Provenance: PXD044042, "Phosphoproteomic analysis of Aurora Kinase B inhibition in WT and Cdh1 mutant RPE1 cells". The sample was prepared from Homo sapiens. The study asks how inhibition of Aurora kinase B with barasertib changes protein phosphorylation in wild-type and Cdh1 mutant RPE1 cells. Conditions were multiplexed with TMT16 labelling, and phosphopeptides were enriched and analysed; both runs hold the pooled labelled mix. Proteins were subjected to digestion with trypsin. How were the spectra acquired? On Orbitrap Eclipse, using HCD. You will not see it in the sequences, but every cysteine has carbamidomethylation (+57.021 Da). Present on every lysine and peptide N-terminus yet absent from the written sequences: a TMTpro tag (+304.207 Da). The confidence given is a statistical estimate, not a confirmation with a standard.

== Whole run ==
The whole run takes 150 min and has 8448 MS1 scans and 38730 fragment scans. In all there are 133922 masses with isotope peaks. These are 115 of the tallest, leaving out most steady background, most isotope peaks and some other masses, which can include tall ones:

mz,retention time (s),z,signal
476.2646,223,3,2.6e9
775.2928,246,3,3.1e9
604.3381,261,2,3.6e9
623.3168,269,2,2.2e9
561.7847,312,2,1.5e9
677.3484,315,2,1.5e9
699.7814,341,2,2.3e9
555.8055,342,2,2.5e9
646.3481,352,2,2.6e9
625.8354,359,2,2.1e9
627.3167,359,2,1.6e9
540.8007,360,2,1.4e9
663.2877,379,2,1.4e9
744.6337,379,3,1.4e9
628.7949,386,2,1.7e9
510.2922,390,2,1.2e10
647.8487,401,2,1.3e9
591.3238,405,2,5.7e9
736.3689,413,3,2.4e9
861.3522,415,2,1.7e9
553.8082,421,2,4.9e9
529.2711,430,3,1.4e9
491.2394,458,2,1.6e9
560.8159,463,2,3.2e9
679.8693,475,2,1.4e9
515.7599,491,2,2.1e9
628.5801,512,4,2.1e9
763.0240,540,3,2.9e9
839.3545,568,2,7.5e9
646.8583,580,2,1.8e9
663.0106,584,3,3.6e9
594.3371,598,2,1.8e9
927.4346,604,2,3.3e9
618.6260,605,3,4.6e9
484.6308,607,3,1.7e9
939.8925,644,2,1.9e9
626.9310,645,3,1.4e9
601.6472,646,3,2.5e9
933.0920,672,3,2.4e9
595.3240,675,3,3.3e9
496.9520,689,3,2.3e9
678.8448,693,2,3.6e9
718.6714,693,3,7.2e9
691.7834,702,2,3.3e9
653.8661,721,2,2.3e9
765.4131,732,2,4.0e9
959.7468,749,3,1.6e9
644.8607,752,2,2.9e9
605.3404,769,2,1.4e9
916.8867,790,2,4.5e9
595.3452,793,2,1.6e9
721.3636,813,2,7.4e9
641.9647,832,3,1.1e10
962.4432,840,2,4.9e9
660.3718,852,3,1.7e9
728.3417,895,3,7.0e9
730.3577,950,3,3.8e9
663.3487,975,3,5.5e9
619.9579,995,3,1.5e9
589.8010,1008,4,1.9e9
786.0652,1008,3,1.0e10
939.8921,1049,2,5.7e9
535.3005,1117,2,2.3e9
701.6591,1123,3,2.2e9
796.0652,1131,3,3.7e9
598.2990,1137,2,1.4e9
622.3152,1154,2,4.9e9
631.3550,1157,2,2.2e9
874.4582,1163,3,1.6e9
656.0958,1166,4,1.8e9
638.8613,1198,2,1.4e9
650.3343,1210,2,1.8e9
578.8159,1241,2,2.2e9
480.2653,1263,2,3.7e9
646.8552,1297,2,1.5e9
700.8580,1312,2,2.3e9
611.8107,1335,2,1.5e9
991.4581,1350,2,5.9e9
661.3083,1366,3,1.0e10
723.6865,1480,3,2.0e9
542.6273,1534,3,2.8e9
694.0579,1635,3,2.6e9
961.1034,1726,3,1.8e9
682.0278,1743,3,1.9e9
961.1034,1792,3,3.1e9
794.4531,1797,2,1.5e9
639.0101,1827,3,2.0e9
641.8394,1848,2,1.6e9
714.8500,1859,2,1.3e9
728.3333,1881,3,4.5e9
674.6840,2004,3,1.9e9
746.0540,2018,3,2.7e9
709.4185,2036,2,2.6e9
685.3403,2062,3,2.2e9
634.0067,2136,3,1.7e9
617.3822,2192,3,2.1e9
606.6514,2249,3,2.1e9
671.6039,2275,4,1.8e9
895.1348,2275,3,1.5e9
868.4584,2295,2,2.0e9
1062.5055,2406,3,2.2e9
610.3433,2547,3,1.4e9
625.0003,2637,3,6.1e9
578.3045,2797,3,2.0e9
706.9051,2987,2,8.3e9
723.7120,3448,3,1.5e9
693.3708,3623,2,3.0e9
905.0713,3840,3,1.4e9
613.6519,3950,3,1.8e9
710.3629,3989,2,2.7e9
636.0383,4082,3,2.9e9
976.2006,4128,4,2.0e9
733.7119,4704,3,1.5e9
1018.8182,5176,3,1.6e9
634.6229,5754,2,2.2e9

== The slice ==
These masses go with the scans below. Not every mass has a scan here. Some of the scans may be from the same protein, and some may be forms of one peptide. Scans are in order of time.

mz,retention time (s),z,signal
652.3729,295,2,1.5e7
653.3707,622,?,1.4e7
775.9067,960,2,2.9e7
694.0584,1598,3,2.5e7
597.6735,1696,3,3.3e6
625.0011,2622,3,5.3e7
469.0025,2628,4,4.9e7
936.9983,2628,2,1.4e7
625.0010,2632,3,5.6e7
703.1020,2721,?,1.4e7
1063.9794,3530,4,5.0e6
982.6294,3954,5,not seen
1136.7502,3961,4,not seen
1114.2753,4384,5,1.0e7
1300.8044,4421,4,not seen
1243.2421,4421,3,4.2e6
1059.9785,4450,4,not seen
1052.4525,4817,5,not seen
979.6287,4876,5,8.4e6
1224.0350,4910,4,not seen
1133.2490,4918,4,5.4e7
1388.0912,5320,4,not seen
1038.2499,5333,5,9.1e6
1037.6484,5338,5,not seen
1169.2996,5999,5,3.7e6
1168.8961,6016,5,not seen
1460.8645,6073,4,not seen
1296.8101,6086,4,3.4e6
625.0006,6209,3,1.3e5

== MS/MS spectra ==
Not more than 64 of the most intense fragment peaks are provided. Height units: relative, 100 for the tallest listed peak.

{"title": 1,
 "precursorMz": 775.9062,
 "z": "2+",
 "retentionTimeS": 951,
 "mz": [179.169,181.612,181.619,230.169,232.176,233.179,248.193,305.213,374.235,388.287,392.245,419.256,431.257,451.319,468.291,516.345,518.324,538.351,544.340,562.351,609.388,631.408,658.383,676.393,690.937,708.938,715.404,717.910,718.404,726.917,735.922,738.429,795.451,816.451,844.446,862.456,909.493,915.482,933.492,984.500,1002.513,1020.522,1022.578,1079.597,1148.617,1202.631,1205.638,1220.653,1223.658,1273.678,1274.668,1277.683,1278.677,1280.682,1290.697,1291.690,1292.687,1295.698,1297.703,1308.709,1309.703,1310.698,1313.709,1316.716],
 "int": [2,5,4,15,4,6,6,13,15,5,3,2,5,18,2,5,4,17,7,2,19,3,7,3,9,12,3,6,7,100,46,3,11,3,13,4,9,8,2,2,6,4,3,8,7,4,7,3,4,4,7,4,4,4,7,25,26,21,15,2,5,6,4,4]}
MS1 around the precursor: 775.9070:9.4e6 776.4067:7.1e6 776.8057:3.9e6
Peak assignments:
m/z 451.319: y(1) +K
m/z 538.351: y(2) +S
m/z 609.388: y(3) +A
m/z 738.429: y(4) +E
m/z 795.451: y(5) +G
m/z 909.493: y(6) +N
m/z 1022.578: y(7) +L
m/z 1079.597: y(8) +G
m/z 431.257: b(2)-H3PO4
m/z 544.340: b(3)-H3PO4
m/z 658.383: b(4)-H3PO4
m/z 715.404: b(5)-H3PO4
m/z 844.446: b(6)-H3PO4
m/z 915.482: b(7)-H3PO4
m/z 1002.513: b(8)-H3PO4
m/z 726.917: precursor-H3PO4²⁺
m/z 305.213: tag ion
Top hit: S[Phospho]GLNGEASK
Match confidence: 0.99
Protein: CD44 antigen (CD44, P16070)

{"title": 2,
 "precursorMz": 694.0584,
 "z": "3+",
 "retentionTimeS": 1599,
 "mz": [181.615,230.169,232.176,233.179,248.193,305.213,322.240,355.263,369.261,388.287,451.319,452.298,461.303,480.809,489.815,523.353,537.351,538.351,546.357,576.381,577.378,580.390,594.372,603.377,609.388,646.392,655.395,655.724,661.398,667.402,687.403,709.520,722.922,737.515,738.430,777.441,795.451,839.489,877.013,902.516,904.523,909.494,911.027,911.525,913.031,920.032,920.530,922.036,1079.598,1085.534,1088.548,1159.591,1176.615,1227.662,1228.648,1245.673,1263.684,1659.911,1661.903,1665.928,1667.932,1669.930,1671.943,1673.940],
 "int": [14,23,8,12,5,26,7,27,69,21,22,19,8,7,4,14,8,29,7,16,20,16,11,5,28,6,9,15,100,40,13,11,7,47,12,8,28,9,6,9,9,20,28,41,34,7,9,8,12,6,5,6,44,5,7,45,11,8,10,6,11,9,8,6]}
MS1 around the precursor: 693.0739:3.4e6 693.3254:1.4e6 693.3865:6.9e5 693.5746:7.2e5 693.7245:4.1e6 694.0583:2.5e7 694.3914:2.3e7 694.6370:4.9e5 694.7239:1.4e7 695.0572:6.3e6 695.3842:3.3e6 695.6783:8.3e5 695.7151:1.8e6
Relative to scan 1, this peptide measures about 529.36 Da heavier. Recurring here: scan 1's y(1), y(2), y(3), y(4), y(5), y(6) and y(8).
Peak assignments:
m/z 451.319: y(1) +K
m/z 538.351: y(2) +S
m/z 609.388: y(3) +A
m/z 738.430: y(4) +E
m/z 795.451: y(5) +G
m/z 909.494: y(6) +N
m/z 1079.598: y(8) +GL
m/z 737.515: b(1) +K
m/z 369.261: b(1)²⁺
m/z 777.441: y(5)-H2O
m/z 1245.673: y(10)-H3PO4
m/z 452.298: b(3)-H3PO4²⁺
m/z 480.809: b(4)-H3PO4²⁺
m/z 537.351: b(5)-H3PO4²⁺
m/z 594.372: b(6)-H3PO4²⁺
m/z 687.403: b(8)-H3PO4²⁺
m/z 722.922: b(9)-H3PO4²⁺
m/z 709.520: a(1)
m/z 661.398: precursor-H3PO4³⁺
m/z 305.213: tag ion
Top hit: KPS[Phospho]GLNGEASK
Match confidence: 0.99
Protein: CD44 antigen (CD44, P16070)

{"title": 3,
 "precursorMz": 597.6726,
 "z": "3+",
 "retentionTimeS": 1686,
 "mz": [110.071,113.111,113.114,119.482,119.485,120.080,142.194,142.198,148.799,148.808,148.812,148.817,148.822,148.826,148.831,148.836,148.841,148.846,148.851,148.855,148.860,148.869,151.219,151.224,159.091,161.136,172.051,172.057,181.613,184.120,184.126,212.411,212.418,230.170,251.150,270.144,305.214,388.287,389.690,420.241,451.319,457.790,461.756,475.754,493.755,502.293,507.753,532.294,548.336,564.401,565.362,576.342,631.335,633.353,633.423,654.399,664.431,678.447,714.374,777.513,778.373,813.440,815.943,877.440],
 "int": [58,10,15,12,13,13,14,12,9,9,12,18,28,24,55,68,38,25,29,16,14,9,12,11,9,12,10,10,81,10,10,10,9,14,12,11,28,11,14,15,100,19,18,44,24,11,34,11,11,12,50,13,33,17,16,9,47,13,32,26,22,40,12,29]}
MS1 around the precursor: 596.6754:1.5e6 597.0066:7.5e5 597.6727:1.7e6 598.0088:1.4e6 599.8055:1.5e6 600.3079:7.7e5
Peak assignments:
m/z 451.319: y(1) +K
m/z 565.362: y(2) +N
m/z 664.431: y(3) +V
m/z 777.513: y(4) +L
m/z 457.790: y(5)²⁺ +H
m/z 502.293: b(2) +S[Dehydrated]Q
m/z 631.335: b(3) +E
m/z 778.373: b(4) +M[Oxidation]
m/z 877.440: b(5) +V
m/z 507.753: b(6)²⁺ +H
m/z 548.336: y(2)-NH3
m/z 714.374: b(4)-CH4SO
m/z 813.440: b(5)-CH4SO
m/z 576.342: precursor-CH4SO³⁺
m/z 110.071: imm H
m/z 305.214: tag ion
Top hit: S[Dehydrated]QEM[Oxidation]VHLVNK
Match confidence: 0.80
Could also be: SQE[Dehydrated]M[Oxidation]VHLVNK, 0.05
The peaks do not settle the modification site.
Protein: CD44 antigen (CD44, P16070)

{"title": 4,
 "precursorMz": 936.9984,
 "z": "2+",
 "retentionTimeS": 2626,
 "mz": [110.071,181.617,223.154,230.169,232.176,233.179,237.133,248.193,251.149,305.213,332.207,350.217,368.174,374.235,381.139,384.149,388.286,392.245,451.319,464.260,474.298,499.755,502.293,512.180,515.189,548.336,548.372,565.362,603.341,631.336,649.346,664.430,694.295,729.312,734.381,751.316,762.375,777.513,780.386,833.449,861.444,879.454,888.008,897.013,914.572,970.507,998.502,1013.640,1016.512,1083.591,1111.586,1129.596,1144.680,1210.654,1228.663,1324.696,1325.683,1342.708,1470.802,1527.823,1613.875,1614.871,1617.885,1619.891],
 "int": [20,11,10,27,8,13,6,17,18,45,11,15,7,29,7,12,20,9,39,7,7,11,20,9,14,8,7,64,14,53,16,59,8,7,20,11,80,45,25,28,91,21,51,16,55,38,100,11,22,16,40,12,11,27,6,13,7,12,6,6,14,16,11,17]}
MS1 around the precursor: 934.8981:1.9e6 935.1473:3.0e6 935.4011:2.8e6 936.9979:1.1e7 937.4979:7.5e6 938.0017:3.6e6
Peak assignments:
m/z 451.319: y(1) +K
m/z 565.362: y(2) +N
m/z 664.430: y(3) +V
m/z 777.513: y(4) +L
m/z 914.572: y(5) +H
m/z 1013.640: y(6) +V
m/z 1144.680: y(7) +M
m/z 729.312: b(3) +S[Phospho]QE
m/z 548.336: y(2)-NH3
m/z 502.293: b(2)-H3PO4
m/z 631.336: b(3)-H3PO4
m/z 762.375: b(4)-H3PO4
m/z 861.444: b(5)-H3PO4
m/z 998.502: b(6)-H3PO4
m/z 499.755: b(6)-H3PO4²⁺
m/z 1111.586: b(7)-H3PO4
m/z 1210.654: b(8)-H3PO4
m/z 1324.696: b(9)-H3PO4
m/z 888.008: precursor-H3PO4²⁺
m/z 223.154: internal-HL-CO
m/z 237.133: internal-VH
m/z 251.149: internal-HL
m/z 350.217: internal-VHL
m/z 368.174: internal-MVH
m/z 464.260: internal-HLVN
m/z 110.071: imm H
m/z 305.213: tag ion
Top hit: S[Phospho]QEMVHLVNK
Match confidence: 0.99
Protein: CD44 antigen (CD44, P16070)

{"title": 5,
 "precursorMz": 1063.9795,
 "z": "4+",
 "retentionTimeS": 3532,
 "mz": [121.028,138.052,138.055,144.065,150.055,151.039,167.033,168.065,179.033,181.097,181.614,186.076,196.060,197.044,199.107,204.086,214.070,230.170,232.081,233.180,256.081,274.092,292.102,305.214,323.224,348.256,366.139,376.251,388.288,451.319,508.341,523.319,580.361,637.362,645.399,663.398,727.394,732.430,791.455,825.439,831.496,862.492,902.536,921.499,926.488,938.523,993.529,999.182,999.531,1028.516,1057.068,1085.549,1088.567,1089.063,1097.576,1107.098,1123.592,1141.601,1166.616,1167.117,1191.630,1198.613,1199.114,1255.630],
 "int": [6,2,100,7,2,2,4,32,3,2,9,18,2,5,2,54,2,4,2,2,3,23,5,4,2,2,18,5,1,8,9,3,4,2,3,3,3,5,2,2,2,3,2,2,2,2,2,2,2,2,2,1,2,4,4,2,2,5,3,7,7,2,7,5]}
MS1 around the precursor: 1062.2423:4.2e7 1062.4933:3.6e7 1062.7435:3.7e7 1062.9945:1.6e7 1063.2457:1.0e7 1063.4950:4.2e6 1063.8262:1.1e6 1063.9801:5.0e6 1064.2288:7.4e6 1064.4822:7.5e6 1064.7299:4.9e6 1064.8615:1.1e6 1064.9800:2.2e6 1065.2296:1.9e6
Peak assignments: no ion series assigned
Top hit: no peptide assigned

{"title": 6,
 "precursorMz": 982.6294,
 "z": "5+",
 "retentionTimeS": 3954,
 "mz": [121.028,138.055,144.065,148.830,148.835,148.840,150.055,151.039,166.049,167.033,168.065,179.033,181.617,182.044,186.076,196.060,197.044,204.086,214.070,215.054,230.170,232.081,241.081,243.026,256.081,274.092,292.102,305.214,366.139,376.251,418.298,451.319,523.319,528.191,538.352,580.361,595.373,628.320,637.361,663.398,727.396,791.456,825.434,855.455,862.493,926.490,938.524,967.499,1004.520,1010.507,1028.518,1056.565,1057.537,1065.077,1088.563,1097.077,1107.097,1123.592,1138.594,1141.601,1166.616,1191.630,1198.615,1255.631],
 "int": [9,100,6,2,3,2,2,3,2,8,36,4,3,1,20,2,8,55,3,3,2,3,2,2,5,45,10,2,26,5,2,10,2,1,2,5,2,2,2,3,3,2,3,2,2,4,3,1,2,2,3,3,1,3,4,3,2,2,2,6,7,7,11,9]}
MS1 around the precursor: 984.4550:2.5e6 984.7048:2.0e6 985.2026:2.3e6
Peak assignments:
m/z 451.319: y(1) +K
m/z 580.361: y(2) +E
m/z 727.396: y(3) +M[Oxidation]
m/z 855.455: y(4) +Q
m/z 926.490: y(5) +A
m/z 1057.537: y(6) +M
m/z 1255.631: y(8) +PT
m/z 628.320: y(8)²⁺
m/z 376.251: b(1) +A
m/z 523.319: b(2) +F
m/z 637.361: b(3) +N
m/z 825.434: b(5) +ST
m/z 938.524: b(6) +L
m/z 663.398: y(3)-CH4SO
m/z 791.456: y(4)-CH4SO
m/z 862.493: y(5)-CH4SO
m/z 1191.630: y(8)-CH4SO
m/z 138.055: HexNAc fragment oxonium
m/z 144.065: HexNAc fragment oxonium
m/z 168.065: HexNAc-2H2O oxonium
m/z 186.076: HexNAc-H2O oxonium
m/z 204.086: HexNAc oxonium
m/z 274.092: NeuAc-H2O oxonium
m/z 292.102: NeuAc oxonium
m/z 366.139: HexHexNAc oxonium
m/z 528.191: Hex2HexNAc oxonium
m/z 1097.077: Y0²⁺
m/z 1198.615: Y1²⁺
m/z 305.214: tag ion
Top hit: AFNSTLPTMAQM[Oxidation]EK, glycosylated (about 2716 Da of glycan, composition uncertain)
Match confidence: 0.90
Protein: CD44 antigen (CD44, P16070)

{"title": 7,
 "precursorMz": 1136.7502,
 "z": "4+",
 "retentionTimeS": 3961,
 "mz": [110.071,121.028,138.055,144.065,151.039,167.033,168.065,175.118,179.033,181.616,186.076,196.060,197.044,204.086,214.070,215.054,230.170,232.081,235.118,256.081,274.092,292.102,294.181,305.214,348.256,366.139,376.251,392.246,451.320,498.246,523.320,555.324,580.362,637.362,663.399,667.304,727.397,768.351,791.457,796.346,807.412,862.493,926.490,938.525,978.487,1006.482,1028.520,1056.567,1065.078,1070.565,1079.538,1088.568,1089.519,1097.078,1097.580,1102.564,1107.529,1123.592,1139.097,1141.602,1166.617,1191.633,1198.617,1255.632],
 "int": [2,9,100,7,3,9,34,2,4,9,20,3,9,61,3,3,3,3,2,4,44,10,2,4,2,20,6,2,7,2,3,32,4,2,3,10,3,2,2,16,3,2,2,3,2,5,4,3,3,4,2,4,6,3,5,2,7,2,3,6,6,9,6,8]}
Peak assignments:
m/z 451.320: y(1) +K
m/z 580.362: y(2) +E
m/z 727.397: y(3) +M[Oxidation]
m/z 926.490: y(5) +AQ
m/z 1255.632: y(8) +PTM
m/z 376.251: b(1) +A
m/z 523.320: b(2) +F
m/z 637.362: b(3) +N
m/z 938.525: b(6) +STL
m/z 663.399: y(3)-CH4SO
m/z 791.457: y(4)-CH4SO
m/z 862.493: y(5)-CH4SO
m/z 1191.633: y(8)-CH4SO
m/z 348.256: a(1)
m/z 138.055: HexNAc fragment oxonium
m/z 144.065: HexNAc fragment oxonium
m/z 168.065: HexNAc-2H2O oxonium
m/z 186.076: HexNAc-H2O oxonium
m/z 204.086: HexNAc oxonium
m/z 366.139: HexHexNAc oxonium
m/z 1097.078: Y0²⁺
m/z 1198.617: Y1²⁺
m/z 305.214: tag ion
m/z 1097.580: Y0²⁺ M+1
Top hit: AFNSTLPTMAQM[Oxidation]EK carrying about 2351 Da of N-glycan of unsettled composition
Match confidence: 0.90
Protein: CD44 antigen (CD44, P16070)

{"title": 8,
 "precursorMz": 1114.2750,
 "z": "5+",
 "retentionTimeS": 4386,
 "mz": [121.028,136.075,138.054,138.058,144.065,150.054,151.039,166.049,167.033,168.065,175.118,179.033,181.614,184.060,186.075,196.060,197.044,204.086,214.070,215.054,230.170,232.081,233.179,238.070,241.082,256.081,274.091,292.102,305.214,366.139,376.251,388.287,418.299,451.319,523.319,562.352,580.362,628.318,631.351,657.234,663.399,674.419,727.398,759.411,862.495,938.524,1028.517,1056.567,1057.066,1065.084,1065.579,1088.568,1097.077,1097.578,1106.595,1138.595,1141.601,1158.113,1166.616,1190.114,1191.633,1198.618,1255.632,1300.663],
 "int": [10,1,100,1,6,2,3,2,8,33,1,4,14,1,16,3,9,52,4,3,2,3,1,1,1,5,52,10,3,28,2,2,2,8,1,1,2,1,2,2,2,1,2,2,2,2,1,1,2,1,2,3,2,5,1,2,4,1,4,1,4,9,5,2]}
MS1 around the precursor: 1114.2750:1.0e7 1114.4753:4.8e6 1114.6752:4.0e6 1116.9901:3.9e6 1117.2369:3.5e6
Peak assignments:
m/z 451.319: y(1) +K
m/z 580.362: y(2) +E
m/z 727.398: y(3) +M[Oxidation]
m/z 1255.632: y(8)
m/z 628.318: y(8)²⁺
m/z 376.251: b(1) +A
m/z 523.319: b(2) +F
m/z 938.524: b(6)
m/z 562.352: y(2)-H2O
m/z 663.399: y(3)-CH4SO
m/z 862.495: y(5)-CH4SO
m/z 1191.633: y(8)-CH4SO
m/z 138.054: HexNAc fragment oxonium
m/z 144.065: HexNAc fragment oxonium
m/z 168.065: HexNAc-2H2O oxonium
m/z 186.075: HexNAc-H2O oxonium
m/z 204.086: HexNAc oxonium
m/z 274.091: NeuAc-H2O oxonium
m/z 292.102: NeuAc oxonium
m/z 366.139: HexHexNAc oxonium
m/z 657.234: HexHexNAcNeuAc oxonium
m/z 1097.077: Y0²⁺
m/z 1198.618: Y1²⁺
m/z 305.214: tag ion
m/z 1097.578: Y0²⁺ M+1
Top hit: AFNSTLPTMAQM[Oxidation]EK, glycosylated (about 3373 Da of glycan, composition uncertain), taking the precursor as the M+1 isotope peak
Match confidence: 0.90
Protein: CD44 antigen (CD44, P16070)

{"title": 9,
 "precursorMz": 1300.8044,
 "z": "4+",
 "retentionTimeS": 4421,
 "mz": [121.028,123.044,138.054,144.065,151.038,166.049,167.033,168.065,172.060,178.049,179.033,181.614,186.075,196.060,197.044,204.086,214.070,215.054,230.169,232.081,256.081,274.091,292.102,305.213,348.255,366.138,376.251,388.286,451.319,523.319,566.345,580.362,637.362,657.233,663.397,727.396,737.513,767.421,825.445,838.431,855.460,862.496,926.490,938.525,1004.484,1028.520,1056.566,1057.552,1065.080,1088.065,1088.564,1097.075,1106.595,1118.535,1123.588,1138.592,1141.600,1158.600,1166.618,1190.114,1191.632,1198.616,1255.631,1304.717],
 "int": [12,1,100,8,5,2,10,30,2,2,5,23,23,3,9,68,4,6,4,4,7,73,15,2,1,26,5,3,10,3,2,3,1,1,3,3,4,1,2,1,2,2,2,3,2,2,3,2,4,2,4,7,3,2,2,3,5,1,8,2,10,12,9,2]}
Peak assignments:
m/z 451.319: y(1) +K
m/z 580.362: y(2) +E
m/z 727.396: y(3) +M[Oxidation]
m/z 855.460: y(4) +Q
m/z 926.490: y(5) +A
m/z 1255.631: y(8) +PTM
m/z 376.251: b(1) +A
m/z 523.319: b(2) +F
m/z 637.362: b(3) +N
m/z 825.445: b(5) +ST
m/z 938.525: b(6) +L
m/z 663.397: y(3)-CH4SO
m/z 838.431: y(4)-NH3
m/z 862.496: y(5)-CH4SO
m/z 1191.632: y(8)-CH4SO
m/z 1304.717: y(9)-CH4SO
m/z 348.255: a(1)
m/z 138.054: HexNAc fragment oxonium
m/z 144.065: HexNAc fragment oxonium
m/z 168.065: HexNAc-2H2O oxonium
m/z 186.075: HexNAc-H2O oxonium
m/z 204.086: HexNAc oxonium
m/z 274.091: NeuAc-H2O oxonium
m/z 292.102: NeuAc oxonium
m/z 366.138: HexHexNAc oxonium
m/z 657.233: HexHexNAcNeuAc oxonium
m/z 1097.075: Y0²⁺
m/z 1198.616: Y1²⁺
m/z 305.213: tag ion
Top hit: AFNSTLPTMAQM[Oxidation]EK carrying about 3007 Da of N-glycan of unsettled composition
Match confidence: 0.90
Protein: CD44 antigen (CD44, P16070)

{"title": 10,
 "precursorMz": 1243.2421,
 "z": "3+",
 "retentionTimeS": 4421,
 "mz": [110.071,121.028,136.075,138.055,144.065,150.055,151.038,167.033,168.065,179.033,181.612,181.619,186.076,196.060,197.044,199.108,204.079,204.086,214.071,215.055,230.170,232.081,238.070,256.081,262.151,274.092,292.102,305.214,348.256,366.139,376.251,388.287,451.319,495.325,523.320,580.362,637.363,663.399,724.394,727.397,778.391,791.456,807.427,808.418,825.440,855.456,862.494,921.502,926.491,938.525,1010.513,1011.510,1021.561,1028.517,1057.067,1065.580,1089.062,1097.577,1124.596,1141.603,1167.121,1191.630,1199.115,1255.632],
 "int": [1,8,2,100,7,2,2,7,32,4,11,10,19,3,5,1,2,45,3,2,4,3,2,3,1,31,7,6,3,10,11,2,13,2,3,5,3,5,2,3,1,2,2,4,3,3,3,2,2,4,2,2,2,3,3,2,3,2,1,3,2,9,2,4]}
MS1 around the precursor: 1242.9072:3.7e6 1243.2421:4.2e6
Peak assignments: no ion series assigned
Top hit: no confident match

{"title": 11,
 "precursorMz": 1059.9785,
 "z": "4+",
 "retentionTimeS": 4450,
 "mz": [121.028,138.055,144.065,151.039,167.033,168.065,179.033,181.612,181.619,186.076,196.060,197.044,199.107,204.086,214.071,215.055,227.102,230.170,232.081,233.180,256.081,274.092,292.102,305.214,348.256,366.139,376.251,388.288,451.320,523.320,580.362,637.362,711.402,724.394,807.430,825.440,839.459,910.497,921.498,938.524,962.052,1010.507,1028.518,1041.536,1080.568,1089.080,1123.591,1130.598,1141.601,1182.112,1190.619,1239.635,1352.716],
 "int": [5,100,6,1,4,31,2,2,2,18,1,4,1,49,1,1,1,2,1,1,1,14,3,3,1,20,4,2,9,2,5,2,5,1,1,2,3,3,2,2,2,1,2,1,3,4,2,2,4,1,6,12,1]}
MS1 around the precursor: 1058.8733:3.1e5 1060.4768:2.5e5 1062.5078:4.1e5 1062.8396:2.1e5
Peak assignments:
m/z 451.320: y(1) +K
m/z 580.362: y(2) +E
m/z 711.402: y(3) +M
m/z 839.459: y(4) +Q
m/z 910.497: y(5) +A
m/z 1041.536: y(6) +M
m/z 1239.635: y(8) +PT
m/z 1352.716: y(9) +L
m/z 376.251: b(1) +A
m/z 523.320: b(2) +F
m/z 637.362: b(3) +N
m/z 724.394: b(4) +S
m/z 825.440: b(5) +T
m/z 938.524: b(6) +L
m/z 807.430: b(5)-H2O
m/z 921.498: b(6)-NH3
m/z 348.256: a(1)
m/z 138.055: HexNAc fragment oxonium
m/z 144.065: HexNAc fragment oxonium
m/z 168.065: HexNAc-2H2O oxonium
m/z 186.076: HexNAc-H2O oxonium
m/z 204.086: HexNAc oxonium
m/z 274.092: NeuAc-H2O oxonium
m/z 292.102: NeuAc oxonium
m/z 366.139: HexHexNAc oxonium
m/z 1089.080: Y0²⁺
m/z 1190.619: Y1²⁺
m/z 199.107: internal-PT
m/z 305.214: tag ion
Top hit: AFNSTLPTMAQMEK plus an N-glycan near 2060 Da; its composition is open
Match confidence: 0.90
Protein: CD44 antigen (CD44, P16070)

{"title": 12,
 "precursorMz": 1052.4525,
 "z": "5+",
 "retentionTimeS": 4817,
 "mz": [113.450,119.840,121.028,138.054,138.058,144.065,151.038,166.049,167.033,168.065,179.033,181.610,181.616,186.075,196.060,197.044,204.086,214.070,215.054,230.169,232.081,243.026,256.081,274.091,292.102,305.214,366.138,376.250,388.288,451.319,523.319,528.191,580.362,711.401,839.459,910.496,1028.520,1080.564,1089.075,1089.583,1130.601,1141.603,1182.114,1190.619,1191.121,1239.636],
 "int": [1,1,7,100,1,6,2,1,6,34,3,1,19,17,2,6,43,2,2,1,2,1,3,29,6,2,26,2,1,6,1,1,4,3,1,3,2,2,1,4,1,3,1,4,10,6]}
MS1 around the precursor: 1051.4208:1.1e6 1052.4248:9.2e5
Peak assignments:
m/z 451.319: y(1) +K
m/z 580.362: y(2) +E
m/z 711.401: y(3) +M
m/z 839.459: y(4) +Q
m/z 910.496: y(5) +A
m/z 1239.636: y(8) +PTM
m/z 376.250: b(1) +A
m/z 523.319: b(2) +F
m/z 138.054: HexNAc fragment oxonium
m/z 144.065: HexNAc fragment oxonium
m/z 168.065: HexNAc-2H2O oxonium
m/z 186.075: HexNAc-H2O oxonium
m/z 204.086: HexNAc oxonium
m/z 274.091: NeuAc-H2O oxonium
m/z 292.102: NeuAc oxonium
m/z 366.138: HexHexNAc oxonium
m/z 528.191: Hex2HexNAc oxonium
m/z 1089.075: Y0²⁺
m/z 1190.619: Y1²⁺
m/z 305.214: tag ion
m/z 1191.121: Y1²⁺ M+1
Top hit: AFNSTLPTMAQMEK plus an N-glycan near 3081 Da; its composition is open
Match confidence: 0.90
Protein: CD44 antigen (CD44, P16070)

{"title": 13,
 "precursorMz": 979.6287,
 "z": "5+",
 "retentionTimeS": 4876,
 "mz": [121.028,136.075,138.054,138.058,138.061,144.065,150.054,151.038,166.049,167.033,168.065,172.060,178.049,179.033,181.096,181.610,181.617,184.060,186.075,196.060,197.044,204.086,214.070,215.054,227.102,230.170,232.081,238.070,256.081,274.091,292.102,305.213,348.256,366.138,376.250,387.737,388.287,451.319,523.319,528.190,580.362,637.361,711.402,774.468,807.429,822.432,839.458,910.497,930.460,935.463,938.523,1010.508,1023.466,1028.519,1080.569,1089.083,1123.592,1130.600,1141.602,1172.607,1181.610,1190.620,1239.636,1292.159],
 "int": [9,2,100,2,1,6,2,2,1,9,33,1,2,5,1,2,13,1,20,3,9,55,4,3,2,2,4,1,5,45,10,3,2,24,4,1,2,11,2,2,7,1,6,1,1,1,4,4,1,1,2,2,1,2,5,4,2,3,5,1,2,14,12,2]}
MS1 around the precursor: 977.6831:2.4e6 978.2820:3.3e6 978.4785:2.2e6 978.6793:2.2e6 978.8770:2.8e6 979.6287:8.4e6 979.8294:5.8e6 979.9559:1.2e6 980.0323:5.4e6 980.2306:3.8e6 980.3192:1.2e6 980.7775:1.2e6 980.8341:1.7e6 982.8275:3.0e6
Peak assignments:
m/z 451.319: y(1) +K
m/z 580.362: y(2) +E
m/z 711.402: y(3) +M
m/z 839.458: y(4) +Q
m/z 910.497: y(5) +A
m/z 1239.636: y(8) +PTM
m/z 376.250: b(1) +A
m/z 523.319: b(2) +F
m/z 637.361: b(3) +N
m/z 938.523: b(6) +STL
m/z 822.432: y(4)-NH3
m/z 807.429: b(5)-H2O
m/z 348.256: a(1)
m/z 138.054: HexNAc fragment oxonium
m/z 144.065: HexNAc fragment oxonium
m/z 168.065: HexNAc-2H2O oxonium
m/z 186.075: HexNAc-H2O oxonium
m/z 204.086: HexNAc oxonium
m/z 274.091: NeuAc-H2O oxonium
m/z 292.102: NeuAc oxonium
m/z 366.138: HexHexNAc oxonium
m/z 528.190: Hex2HexNAc oxonium
m/z 1089.083: Y0²⁺
m/z 1190.620: Y1²⁺
m/z 1292.159: Y2²⁺
m/z 305.213: tag ion
Top hit: AFNSTLPTMAQMEK with an N-glycan of about 2717 Da, composition not settled
Match confidence: 0.90
Protein: CD44 antigen (CD44, P16070)

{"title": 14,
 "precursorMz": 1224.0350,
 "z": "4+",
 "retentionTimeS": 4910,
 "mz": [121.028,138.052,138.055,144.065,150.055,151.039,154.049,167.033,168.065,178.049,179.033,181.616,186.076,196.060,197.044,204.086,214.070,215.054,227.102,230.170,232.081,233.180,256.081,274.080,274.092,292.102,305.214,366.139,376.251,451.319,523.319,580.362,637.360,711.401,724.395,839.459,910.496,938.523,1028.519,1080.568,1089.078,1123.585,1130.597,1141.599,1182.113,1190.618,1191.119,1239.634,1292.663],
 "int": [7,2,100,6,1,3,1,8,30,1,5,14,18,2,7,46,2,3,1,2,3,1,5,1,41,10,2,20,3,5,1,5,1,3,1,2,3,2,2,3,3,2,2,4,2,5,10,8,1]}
Peak assignments:
m/z 451.319: y(1) +K
m/z 580.362: y(2) +E
m/z 711.401: y(3) +M
m/z 839.459: y(4) +Q
m/z 910.496: y(5) +A
m/z 1239.634: y(8) +PTM
m/z 376.251: b(1) +A
m/z 523.319: b(2) +F
m/z 637.360: b(3) +N
m/z 724.395: b(4) +S
m/z 938.523: b(6) +TL
m/z 138.055: HexNAc fragment oxonium
m/z 144.065: HexNAc fragment oxonium
m/z 168.065: HexNAc-2H2O oxonium
m/z 186.076: HexNAc-H2O oxonium
m/z 204.086: HexNAc oxonium
m/z 274.092: NeuAc-H2O oxonium
m/z 292.102: NeuAc oxonium
m/z 366.139: HexHexNAc oxonium
m/z 1089.078: Y0²⁺
m/z 1190.618: Y1²⁺
m/z 305.214: tag ion
m/z 1191.119: Y1²⁺ M+1
Top hit: AFNSTLPTMAQMEK carrying about 2716 Da of N-glycan of unsettled composition
Match confidence: 0.90
Protein: CD44 antigen (CD44, P16070)

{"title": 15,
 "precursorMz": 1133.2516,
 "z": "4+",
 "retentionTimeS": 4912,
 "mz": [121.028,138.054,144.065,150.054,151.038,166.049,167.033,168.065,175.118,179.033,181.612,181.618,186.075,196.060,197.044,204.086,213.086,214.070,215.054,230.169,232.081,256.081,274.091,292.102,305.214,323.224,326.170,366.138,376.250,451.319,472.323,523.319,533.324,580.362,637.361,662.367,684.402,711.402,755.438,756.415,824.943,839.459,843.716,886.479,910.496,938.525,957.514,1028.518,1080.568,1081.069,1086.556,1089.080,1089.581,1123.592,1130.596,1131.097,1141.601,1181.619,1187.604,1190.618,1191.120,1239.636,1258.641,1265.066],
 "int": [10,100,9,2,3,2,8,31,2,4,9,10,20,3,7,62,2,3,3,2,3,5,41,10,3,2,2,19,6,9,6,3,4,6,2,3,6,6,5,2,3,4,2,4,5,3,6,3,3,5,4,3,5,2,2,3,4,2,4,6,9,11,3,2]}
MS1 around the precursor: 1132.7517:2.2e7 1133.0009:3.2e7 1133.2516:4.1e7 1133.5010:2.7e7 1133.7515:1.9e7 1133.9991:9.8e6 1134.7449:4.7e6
Peak assignments:
m/z 451.319: y(1) +K
m/z 580.362: y(2) +E
m/z 711.402: y(3) +M
m/z 839.459: y(4) +Q
m/z 910.496: y(5) +A
m/z 1239.636: y(8) +PTM
m/z 376.250: b(1) +A
m/z 523.319: b(2) +F
m/z 637.361: b(3) +N
m/z 938.525: b(6) +STL
m/z 138.054: HexNAc fragment oxonium
m/z 144.065: HexNAc fragment oxonium
m/z 168.065: HexNAc-2H2O oxonium
m/z 186.075: HexNAc-H2O oxonium
m/z 204.086: HexNAc oxonium
m/z 366.138: HexHexNAc oxonium
m/z 1089.080: Y0²⁺
m/z 1190.618: Y1²⁺
m/z 305.214: tag ion
m/z 1089.581: Y0²⁺ M+1
m/z 1191.120: Y1²⁺ M+1
Top hit: AFNSTLPTMAQMEK plus an N-glycan near 2353 Da; its composition is open
Match confidence: 0.90
Protein: CD44 antigen (CD44, P16070)

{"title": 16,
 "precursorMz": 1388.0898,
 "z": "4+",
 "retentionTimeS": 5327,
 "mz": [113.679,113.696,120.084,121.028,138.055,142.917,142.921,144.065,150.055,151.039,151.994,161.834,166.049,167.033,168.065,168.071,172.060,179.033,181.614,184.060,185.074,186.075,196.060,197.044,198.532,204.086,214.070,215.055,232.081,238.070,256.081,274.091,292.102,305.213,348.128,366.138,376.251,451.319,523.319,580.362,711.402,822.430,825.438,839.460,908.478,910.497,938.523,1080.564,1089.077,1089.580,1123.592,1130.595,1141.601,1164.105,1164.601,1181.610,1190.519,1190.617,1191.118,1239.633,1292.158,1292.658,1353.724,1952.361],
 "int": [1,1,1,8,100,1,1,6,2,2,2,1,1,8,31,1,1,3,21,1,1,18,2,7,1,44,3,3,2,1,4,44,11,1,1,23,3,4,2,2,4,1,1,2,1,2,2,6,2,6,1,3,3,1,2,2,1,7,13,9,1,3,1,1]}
Peak assignments:
m/z 451.319: y(1) +K
m/z 580.362: y(2) +E
m/z 711.402: y(3) +M
m/z 839.460: y(4) +Q
m/z 910.497: y(5) +A
m/z 1239.633: y(8) +PTM
m/z 376.251: b(1) +A
m/z 523.319: b(2) +F
m/z 825.438: b(5) +NST
m/z 938.523: b(6) +L
m/z 822.430: y(4)-NH3
m/z 138.055: HexNAc fragment oxonium
m/z 144.065: HexNAc fragment oxonium
m/z 168.065: HexNAc-2H2O oxonium
m/z 186.075: HexNAc-H2O oxonium
m/z 204.086: HexNAc oxonium
m/z 274.091: NeuAc-H2O oxonium
m/z 292.102: NeuAc oxonium
m/z 366.138: HexHexNAc oxonium
m/z 1089.077: Y0²⁺
m/z 1190.617: Y1²⁺
m/z 1292.158: Y2²⁺
m/z 305.213: tag ion
m/z 1191.118: Y1²⁺ M+1
m/z 1292.658: Y2²⁺ M+1
Top hit: AFNSTLPTMAQMEK carrying about 3372 Da of N-glycan of unsettled composition
Match confidence: 0.90
Protein: CD44 antigen (CD44, P16070)

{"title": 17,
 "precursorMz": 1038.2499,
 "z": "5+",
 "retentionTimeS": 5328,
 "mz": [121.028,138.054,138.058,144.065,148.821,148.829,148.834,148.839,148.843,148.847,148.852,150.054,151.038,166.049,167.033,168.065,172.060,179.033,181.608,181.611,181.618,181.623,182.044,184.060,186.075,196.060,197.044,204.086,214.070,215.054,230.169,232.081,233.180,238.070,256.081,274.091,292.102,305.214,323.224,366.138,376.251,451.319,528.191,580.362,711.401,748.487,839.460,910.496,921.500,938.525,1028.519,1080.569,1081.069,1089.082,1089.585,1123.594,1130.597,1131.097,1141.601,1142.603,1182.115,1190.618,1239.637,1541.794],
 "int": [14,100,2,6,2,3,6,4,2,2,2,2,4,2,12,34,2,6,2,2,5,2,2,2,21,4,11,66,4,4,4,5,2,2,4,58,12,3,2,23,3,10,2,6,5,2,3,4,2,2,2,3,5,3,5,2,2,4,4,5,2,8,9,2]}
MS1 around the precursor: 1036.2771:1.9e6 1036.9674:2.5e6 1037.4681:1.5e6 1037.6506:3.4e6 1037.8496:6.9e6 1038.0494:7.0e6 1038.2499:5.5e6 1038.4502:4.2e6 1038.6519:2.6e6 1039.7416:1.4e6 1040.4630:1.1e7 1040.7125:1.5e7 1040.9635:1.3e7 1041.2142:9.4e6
Peak assignments:
m/z 451.319: y(1) +K
m/z 580.362: y(2) +E
m/z 711.401: y(3) +M
m/z 839.460: y(4) +Q
m/z 910.496: y(5) +A
m/z 1239.637: y(8) +PTM
m/z 376.251: b(1) +A
m/z 938.525: b(6)
m/z 921.500: b(6)-NH3
m/z 138.054: HexNAc fragment oxonium
m/z 144.065: HexNAc fragment oxonium
m/z 168.065: HexNAc-2H2O oxonium
m/z 186.075: HexNAc-H2O oxonium
m/z 204.086: HexNAc oxonium
m/z 366.138: HexHexNAc oxonium
m/z 528.191: Hex2HexNAc oxonium
m/z 1089.082: Y0²⁺
m/z 1190.618: Y1²⁺
m/z 305.214: tag ion
m/z 1089.585: Y0²⁺ M+1
Top hit: AFNSTLPTMAQMEK plus an N-glycan near 3010 Da; its composition is open
Match confidence: 0.90
Protein: CD44 antigen (CD44, P16070)

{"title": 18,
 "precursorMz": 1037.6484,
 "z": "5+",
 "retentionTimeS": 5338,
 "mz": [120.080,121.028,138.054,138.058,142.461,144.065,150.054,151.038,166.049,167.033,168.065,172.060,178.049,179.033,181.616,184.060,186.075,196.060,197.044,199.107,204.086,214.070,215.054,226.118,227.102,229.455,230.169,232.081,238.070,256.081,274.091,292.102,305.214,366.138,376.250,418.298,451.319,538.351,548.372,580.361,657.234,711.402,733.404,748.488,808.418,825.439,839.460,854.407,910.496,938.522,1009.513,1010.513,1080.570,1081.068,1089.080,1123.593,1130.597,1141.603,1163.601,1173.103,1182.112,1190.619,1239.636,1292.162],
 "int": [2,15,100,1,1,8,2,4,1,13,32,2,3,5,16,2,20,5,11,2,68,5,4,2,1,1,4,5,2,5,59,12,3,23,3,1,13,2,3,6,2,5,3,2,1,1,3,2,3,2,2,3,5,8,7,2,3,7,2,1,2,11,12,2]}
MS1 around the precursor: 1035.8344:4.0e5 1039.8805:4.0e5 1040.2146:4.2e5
Peak assignments:
m/z 451.319: y(1) +K
m/z 580.361: y(2) +E
m/z 711.402: y(3) +M
m/z 839.460: y(4) +Q
m/z 910.496: y(5) +A
m/z 1239.636: y(8) +PTM
m/z 376.250: b(1) +A
m/z 825.439: b(5)
m/z 938.522: b(6) +L
m/z 808.418: b(5)-NH3
m/z 138.054: HexNAc fragment oxonium
m/z 144.065: HexNAc fragment oxonium
m/z 168.065: HexNAc-2H2O oxonium
m/z 186.075: HexNAc-H2O oxonium
m/z 204.086: HexNAc oxonium
m/z 274.091: NeuAc-H2O oxonium
m/z 292.102: NeuAc oxonium
m/z 366.138: HexHexNAc oxonium
m/z 657.234: HexHexNAcNeuAc oxonium
m/z 1089.080: Y0²⁺
m/z 1190.619: Y1²⁺
m/z 1292.162: Y2²⁺
m/z 199.107: internal-PT
m/z 120.080: imm F
m/z 305.214: tag ion
Top hit: AFNSTLPTMAQMEK carrying about 3007 Da of N-glycan of unsettled composition
Match confidence: 0.90
Protein: CD44 antigen (CD44, P16070)

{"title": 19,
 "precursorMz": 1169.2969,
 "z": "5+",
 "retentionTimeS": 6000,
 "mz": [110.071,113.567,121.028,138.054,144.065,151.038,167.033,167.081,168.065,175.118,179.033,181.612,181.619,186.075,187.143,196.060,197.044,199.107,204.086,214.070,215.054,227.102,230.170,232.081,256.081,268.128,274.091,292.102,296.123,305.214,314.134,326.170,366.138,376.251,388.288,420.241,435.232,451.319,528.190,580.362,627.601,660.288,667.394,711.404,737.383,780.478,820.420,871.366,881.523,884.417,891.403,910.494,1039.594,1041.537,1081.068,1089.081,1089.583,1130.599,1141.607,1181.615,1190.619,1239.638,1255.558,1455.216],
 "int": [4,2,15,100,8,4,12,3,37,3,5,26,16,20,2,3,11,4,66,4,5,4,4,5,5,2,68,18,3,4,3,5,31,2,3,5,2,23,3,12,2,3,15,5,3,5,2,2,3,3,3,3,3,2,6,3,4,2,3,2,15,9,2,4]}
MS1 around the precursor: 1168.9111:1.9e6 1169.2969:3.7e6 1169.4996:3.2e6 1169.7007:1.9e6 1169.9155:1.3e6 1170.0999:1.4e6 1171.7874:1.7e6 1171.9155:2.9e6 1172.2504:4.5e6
Peak assignments:
m/z 451.319: y(1) +K
m/z 580.362: y(2) +E
m/z 711.404: y(3) +M
m/z 910.494: y(5) +AQ
m/z 1041.537: y(6) +M
m/z 1239.638: y(8) +PT
m/z 376.251: b(1) +A
m/z 138.054: HexNAc fragment oxonium
m/z 144.065: HexNAc fragment oxonium
m/z 168.065: HexNAc-2H2O oxonium
m/z 186.075: HexNAc-H2O oxonium
m/z 204.086: HexNAc oxonium
m/z 274.091: NeuAc-H2O oxonium
m/z 292.102: NeuAc oxonium
m/z 366.138: HexHexNAc oxonium
m/z 528.190: Hex2HexNAc oxonium
m/z 1089.081: Y0²⁺
m/z 1190.619: Y1²⁺
m/z 199.107: internal-PT
m/z 660.288: internal-PTMAQM
m/z 305.214: tag ion
m/z 1089.583: Y0²⁺ M+1
Top hit: AFNSTLPTMAQMEK plus an N-glycan near 3664 Da; its composition is open, taking the precursor as the M+1 isotope peak
Match confidence: 0.90
Protein: CD44 antigen (CD44, P16070)

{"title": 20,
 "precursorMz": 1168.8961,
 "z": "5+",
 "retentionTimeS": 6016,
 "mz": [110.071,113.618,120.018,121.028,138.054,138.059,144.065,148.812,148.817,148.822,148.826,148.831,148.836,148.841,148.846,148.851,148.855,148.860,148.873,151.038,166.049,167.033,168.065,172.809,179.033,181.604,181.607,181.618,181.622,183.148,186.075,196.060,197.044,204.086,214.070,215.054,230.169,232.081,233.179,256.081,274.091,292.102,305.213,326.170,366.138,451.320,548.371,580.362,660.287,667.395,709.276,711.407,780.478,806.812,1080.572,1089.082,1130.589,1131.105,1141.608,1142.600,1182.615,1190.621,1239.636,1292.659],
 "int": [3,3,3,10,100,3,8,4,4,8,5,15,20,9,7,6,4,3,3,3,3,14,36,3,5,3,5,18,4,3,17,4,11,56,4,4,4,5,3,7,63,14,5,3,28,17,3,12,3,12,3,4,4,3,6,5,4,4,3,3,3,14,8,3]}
Peak assignments:
m/z 451.320: y(1) +K
m/z 580.362: y(2) +E
m/z 711.407: y(3) +M
m/z 1142.600: y(7)
m/z 1239.636: y(8) +P
m/z 138.054: HexNAc fragment oxonium
m/z 144.065: HexNAc fragment oxonium
m/z 168.065: HexNAc-2H2O oxonium
m/z 186.075: HexNAc-H2O oxonium
m/z 204.086: HexNAc oxonium
m/z 274.091: NeuAc-H2O oxonium
m/z 292.102: NeuAc oxonium
m/z 366.138: HexHexNAc oxonium
m/z 1089.082: Y0²⁺
m/z 1190.621: Y1²⁺
m/z 660.287: internal-PTMAQM
m/z 305.213: tag ion
Top hit: AFNSTLPTMAQMEK plus an N-glycan near 3663 Da; its composition is open
Match confidence: 0.90
Protein: CD44 antigen (CD44, P16070)

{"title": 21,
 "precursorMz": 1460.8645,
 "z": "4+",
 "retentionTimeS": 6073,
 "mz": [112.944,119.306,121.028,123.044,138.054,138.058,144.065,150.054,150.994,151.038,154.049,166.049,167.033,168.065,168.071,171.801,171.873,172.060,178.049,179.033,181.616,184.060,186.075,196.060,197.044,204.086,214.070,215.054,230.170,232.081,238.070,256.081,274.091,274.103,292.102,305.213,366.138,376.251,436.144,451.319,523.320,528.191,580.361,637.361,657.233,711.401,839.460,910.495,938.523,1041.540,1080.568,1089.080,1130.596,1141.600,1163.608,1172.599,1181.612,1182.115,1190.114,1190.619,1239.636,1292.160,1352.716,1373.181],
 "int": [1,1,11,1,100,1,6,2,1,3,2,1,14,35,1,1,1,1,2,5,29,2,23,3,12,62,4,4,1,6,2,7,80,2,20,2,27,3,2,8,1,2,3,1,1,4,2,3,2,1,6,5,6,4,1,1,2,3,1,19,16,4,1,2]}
Peak assignments:
m/z 451.319: y(1) +K
m/z 580.361: y(2) +E
m/z 711.401: y(3) +M
m/z 839.460: y(4) +Q
m/z 910.495: y(5) +A
m/z 1041.540: y(6) +M
m/z 1239.636: y(8) +PT
m/z 1352.716: y(9) +L
m/z 376.251: b(1) +A
m/z 523.320: b(2) +F
m/z 637.361: b(3) +N
m/z 938.523: b(6) +STL
m/z 138.054: HexNAc fragment oxonium
m/z 144.065: HexNAc fragment oxonium
m/z 168.065: HexNAc-2H2O oxonium
m/z 186.075: HexNAc-H2O oxonium
m/z 204.086: HexNAc oxonium
m/z 274.091: NeuAc-H2O oxonium
m/z 292.102: NeuAc oxonium
m/z 366.138: HexHexNAc oxonium
m/z 528.191: Hex2HexNAc oxonium
m/z 657.233: HexHexNAcNeuAc oxonium
m/z 1089.080: Y0²⁺
m/z 1190.619: Y1²⁺
m/z 1292.160: Y2²⁺
m/z 1373.181: Y3²⁺
m/z 305.213: tag ion
Top hit: AFNSTLPTMAQMEK plus an N-glycan near 3663 Da; its composition is open
Match confidence: 0.90
Protein: CD44 antigen (CD44, P16070)

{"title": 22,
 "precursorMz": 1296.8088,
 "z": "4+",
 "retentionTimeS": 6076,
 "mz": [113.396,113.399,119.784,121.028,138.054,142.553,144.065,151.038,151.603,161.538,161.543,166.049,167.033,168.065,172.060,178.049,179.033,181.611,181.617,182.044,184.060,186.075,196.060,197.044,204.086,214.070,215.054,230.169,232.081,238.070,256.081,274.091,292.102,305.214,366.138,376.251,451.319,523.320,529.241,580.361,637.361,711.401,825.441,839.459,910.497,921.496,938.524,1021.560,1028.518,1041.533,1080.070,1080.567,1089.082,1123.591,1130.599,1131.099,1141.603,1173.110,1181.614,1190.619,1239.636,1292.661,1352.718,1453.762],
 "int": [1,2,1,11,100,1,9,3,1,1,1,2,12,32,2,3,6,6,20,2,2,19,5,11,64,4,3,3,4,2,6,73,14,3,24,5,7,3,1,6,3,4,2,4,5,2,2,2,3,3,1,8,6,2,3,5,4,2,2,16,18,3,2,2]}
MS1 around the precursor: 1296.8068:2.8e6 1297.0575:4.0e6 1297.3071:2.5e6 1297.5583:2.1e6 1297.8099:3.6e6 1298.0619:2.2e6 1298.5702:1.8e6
Peak assignments:
m/z 451.319: y(1) +K
m/z 580.361: y(2) +E
m/z 711.401: y(3) +M
m/z 839.459: y(4) +Q
m/z 910.497: y(5) +A
m/z 1041.533: y(6) +M
m/z 1239.636: y(8) +PT
m/z 1352.718: y(9) +L
m/z 1453.762: y(10) +T
m/z 376.251: b(1) +A
m/z 523.320: b(2) +F
m/z 637.361: b(3) +N
m/z 825.441: b(5) +ST
m/z 938.524: b(6) +L
m/z 921.496: b(6)-NH3
m/z 138.054: HexNAc fragment oxonium
m/z 144.065: HexNAc fragment oxonium
m/z 168.065: HexNAc-2H2O oxonium
m/z 186.075: HexNAc-H2O oxonium
m/z 204.086: HexNAc oxonium
m/z 274.091: NeuAc-H2O oxonium
m/z 292.102: NeuAc oxonium
m/z 366.138: HexHexNAc oxonium
m/z 1089.082: Y0²⁺
m/z 1190.619: Y1²⁺
m/z 529.241: internal-PTMAQ
m/z 305.214: tag ion
Top hit: AFNSTLPTMAQMEK with an N-glycan of about 3007 Da, composition not settled
Match confidence: 0.90
Protein: CD44 antigen (CD44, P16070)

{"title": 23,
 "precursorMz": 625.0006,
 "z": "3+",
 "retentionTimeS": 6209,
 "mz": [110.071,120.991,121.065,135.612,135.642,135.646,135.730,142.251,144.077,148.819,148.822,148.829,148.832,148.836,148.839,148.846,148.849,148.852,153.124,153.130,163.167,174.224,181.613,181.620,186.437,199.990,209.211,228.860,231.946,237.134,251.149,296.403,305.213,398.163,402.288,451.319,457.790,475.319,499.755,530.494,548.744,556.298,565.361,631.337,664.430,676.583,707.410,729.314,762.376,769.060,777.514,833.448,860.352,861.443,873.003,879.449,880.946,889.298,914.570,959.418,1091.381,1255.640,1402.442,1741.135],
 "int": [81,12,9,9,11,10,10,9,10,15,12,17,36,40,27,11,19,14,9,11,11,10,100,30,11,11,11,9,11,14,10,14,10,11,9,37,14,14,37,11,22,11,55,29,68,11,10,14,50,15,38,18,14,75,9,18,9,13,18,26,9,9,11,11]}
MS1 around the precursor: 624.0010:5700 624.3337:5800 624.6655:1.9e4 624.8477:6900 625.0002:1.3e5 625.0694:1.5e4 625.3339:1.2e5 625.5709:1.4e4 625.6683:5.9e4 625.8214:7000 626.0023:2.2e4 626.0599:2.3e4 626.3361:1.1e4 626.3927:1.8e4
The same neutral mass as scan 4, at another charge, but 60 min later. Shared peaks include scan 4's b(3), y(1), y(2), y(3), y(4) and y(5).
Peak assignments:
m/z 451.319: y(1) +K
m/z 565.361: y(2) +N
m/z 664.430: y(3) +V
m/z 777.514: y(4) +L
m/z 914.570: y(5) +H
m/z 457.790: y(5)²⁺
m/z 729.314: b(3) +S[Phospho]QE
m/z 860.352: b(4) +M
m/z 959.418: b(5) +V
m/z 548.744: b(6)²⁺ +H
m/z 631.337: b(3)-H3PO4
m/z 762.376: b(4)-H3PO4
m/z 861.443: b(5)-H3PO4
m/z 499.755: b(6)-H3PO4²⁺
m/z 556.298: b(7)-H3PO4²⁺
m/z 237.134: internal-VH
m/z 251.149: internal-HL
m/z 110.071: imm H
m/z 305.213: tag ion
Top hit: S[Phospho]QEMVHLVNK
Match confidence: 0.99
Protein: CD44 antigen (CD44, P16070)

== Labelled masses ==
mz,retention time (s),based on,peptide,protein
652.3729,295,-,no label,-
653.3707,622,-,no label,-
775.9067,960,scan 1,S[Phospho]GLNGEASK,CD44
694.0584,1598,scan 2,KPS[Phospho]GLNGEASK,CD44
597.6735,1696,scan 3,S[Dehydrated]QEM[Oxidation]VHLVNK (site uncertain),CD44
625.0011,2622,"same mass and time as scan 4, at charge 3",S[Phospho]QEMVHLVNK,CD44
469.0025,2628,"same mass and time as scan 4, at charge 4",S[Phospho]QEMVHLVNK,CD44
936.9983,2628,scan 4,S[Phospho]QEMVHLVNK,CD44
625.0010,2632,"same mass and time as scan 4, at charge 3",S[Phospho]QEMVHLVNK,CD44
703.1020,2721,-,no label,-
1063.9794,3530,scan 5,no label,-
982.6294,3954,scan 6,"AFNSTLPTMAQM[Oxidation]EK, glycosylated (about 2716 Da of glycan, composition uncertain)",CD44
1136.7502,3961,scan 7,AFNSTLPTMAQM[Oxidation]EK plus an N-glycan near 2351 Da; its composition is open,CD44
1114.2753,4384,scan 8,"AFNSTLPTMAQM[Oxidation]EK carrying about 3373 Da of N-glycan of unsettled composition, taking the precursor as the M+1 isotope peak",CD44
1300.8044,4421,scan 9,AFNSTLPTMAQM[Oxidation]EK carrying about 3007 Da of N-glycan of unsettled composition,CD44
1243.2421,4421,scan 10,no label,-
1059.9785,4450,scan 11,AFNSTLPTMAQMEK plus an N-glycan near 2060 Da; its composition is open,CD44
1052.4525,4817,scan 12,AFNSTLPTMAQMEK plus an N-glycan near 3081 Da; its composition is open,CD44
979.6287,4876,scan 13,AFNSTLPTMAQMEK plus an N-glycan near 2717 Da; its composition is open,CD44
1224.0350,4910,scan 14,"AFNSTLPTMAQMEK, glycosylated (about 2716 Da of glycan, composition uncertain)",CD44
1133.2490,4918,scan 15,"AFNSTLPTMAQMEK with an N-glycan of about 2353 Da, composition not settled",CD44
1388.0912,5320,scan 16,"AFNSTLPTMAQMEK, glycosylated (about 3372 Da of glycan, composition uncertain)",CD44
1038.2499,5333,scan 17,AFNSTLPTMAQMEK plus an N-glycan near 3010 Da; its composition is open,CD44
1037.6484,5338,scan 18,"AFNSTLPTMAQMEK with an N-glycan of about 3007 Da, composition not settled",CD44
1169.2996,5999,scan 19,"AFNSTLPTMAQMEK carrying about 3664 Da of N-glycan of unsettled composition, taking the precursor as the M+1 isotope peak",CD44
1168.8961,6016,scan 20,AFNSTLPTMAQMEK plus an N-glycan near 3663 Da; its composition is open,CD44
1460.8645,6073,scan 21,"AFNSTLPTMAQMEK, glycosylated (about 3663 Da of glycan, composition uncertain)",CD44
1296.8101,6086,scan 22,"AFNSTLPTMAQMEK with an N-glycan of about 3007 Da, composition not settled",CD44
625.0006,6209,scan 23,S[Phospho]QEMVHLVNK,CD44

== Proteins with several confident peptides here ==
- Scans 1, 2, 3, 4, 6, 7, 8, 9, 11, 12, 13, 14, 15, 16, 17, 18, 19, 20, 21, 22 and 23: 4 peptides of CD44 antigen (CD44, P16070). These scans cover residues 55-68 and 695-715 of its 742 residues.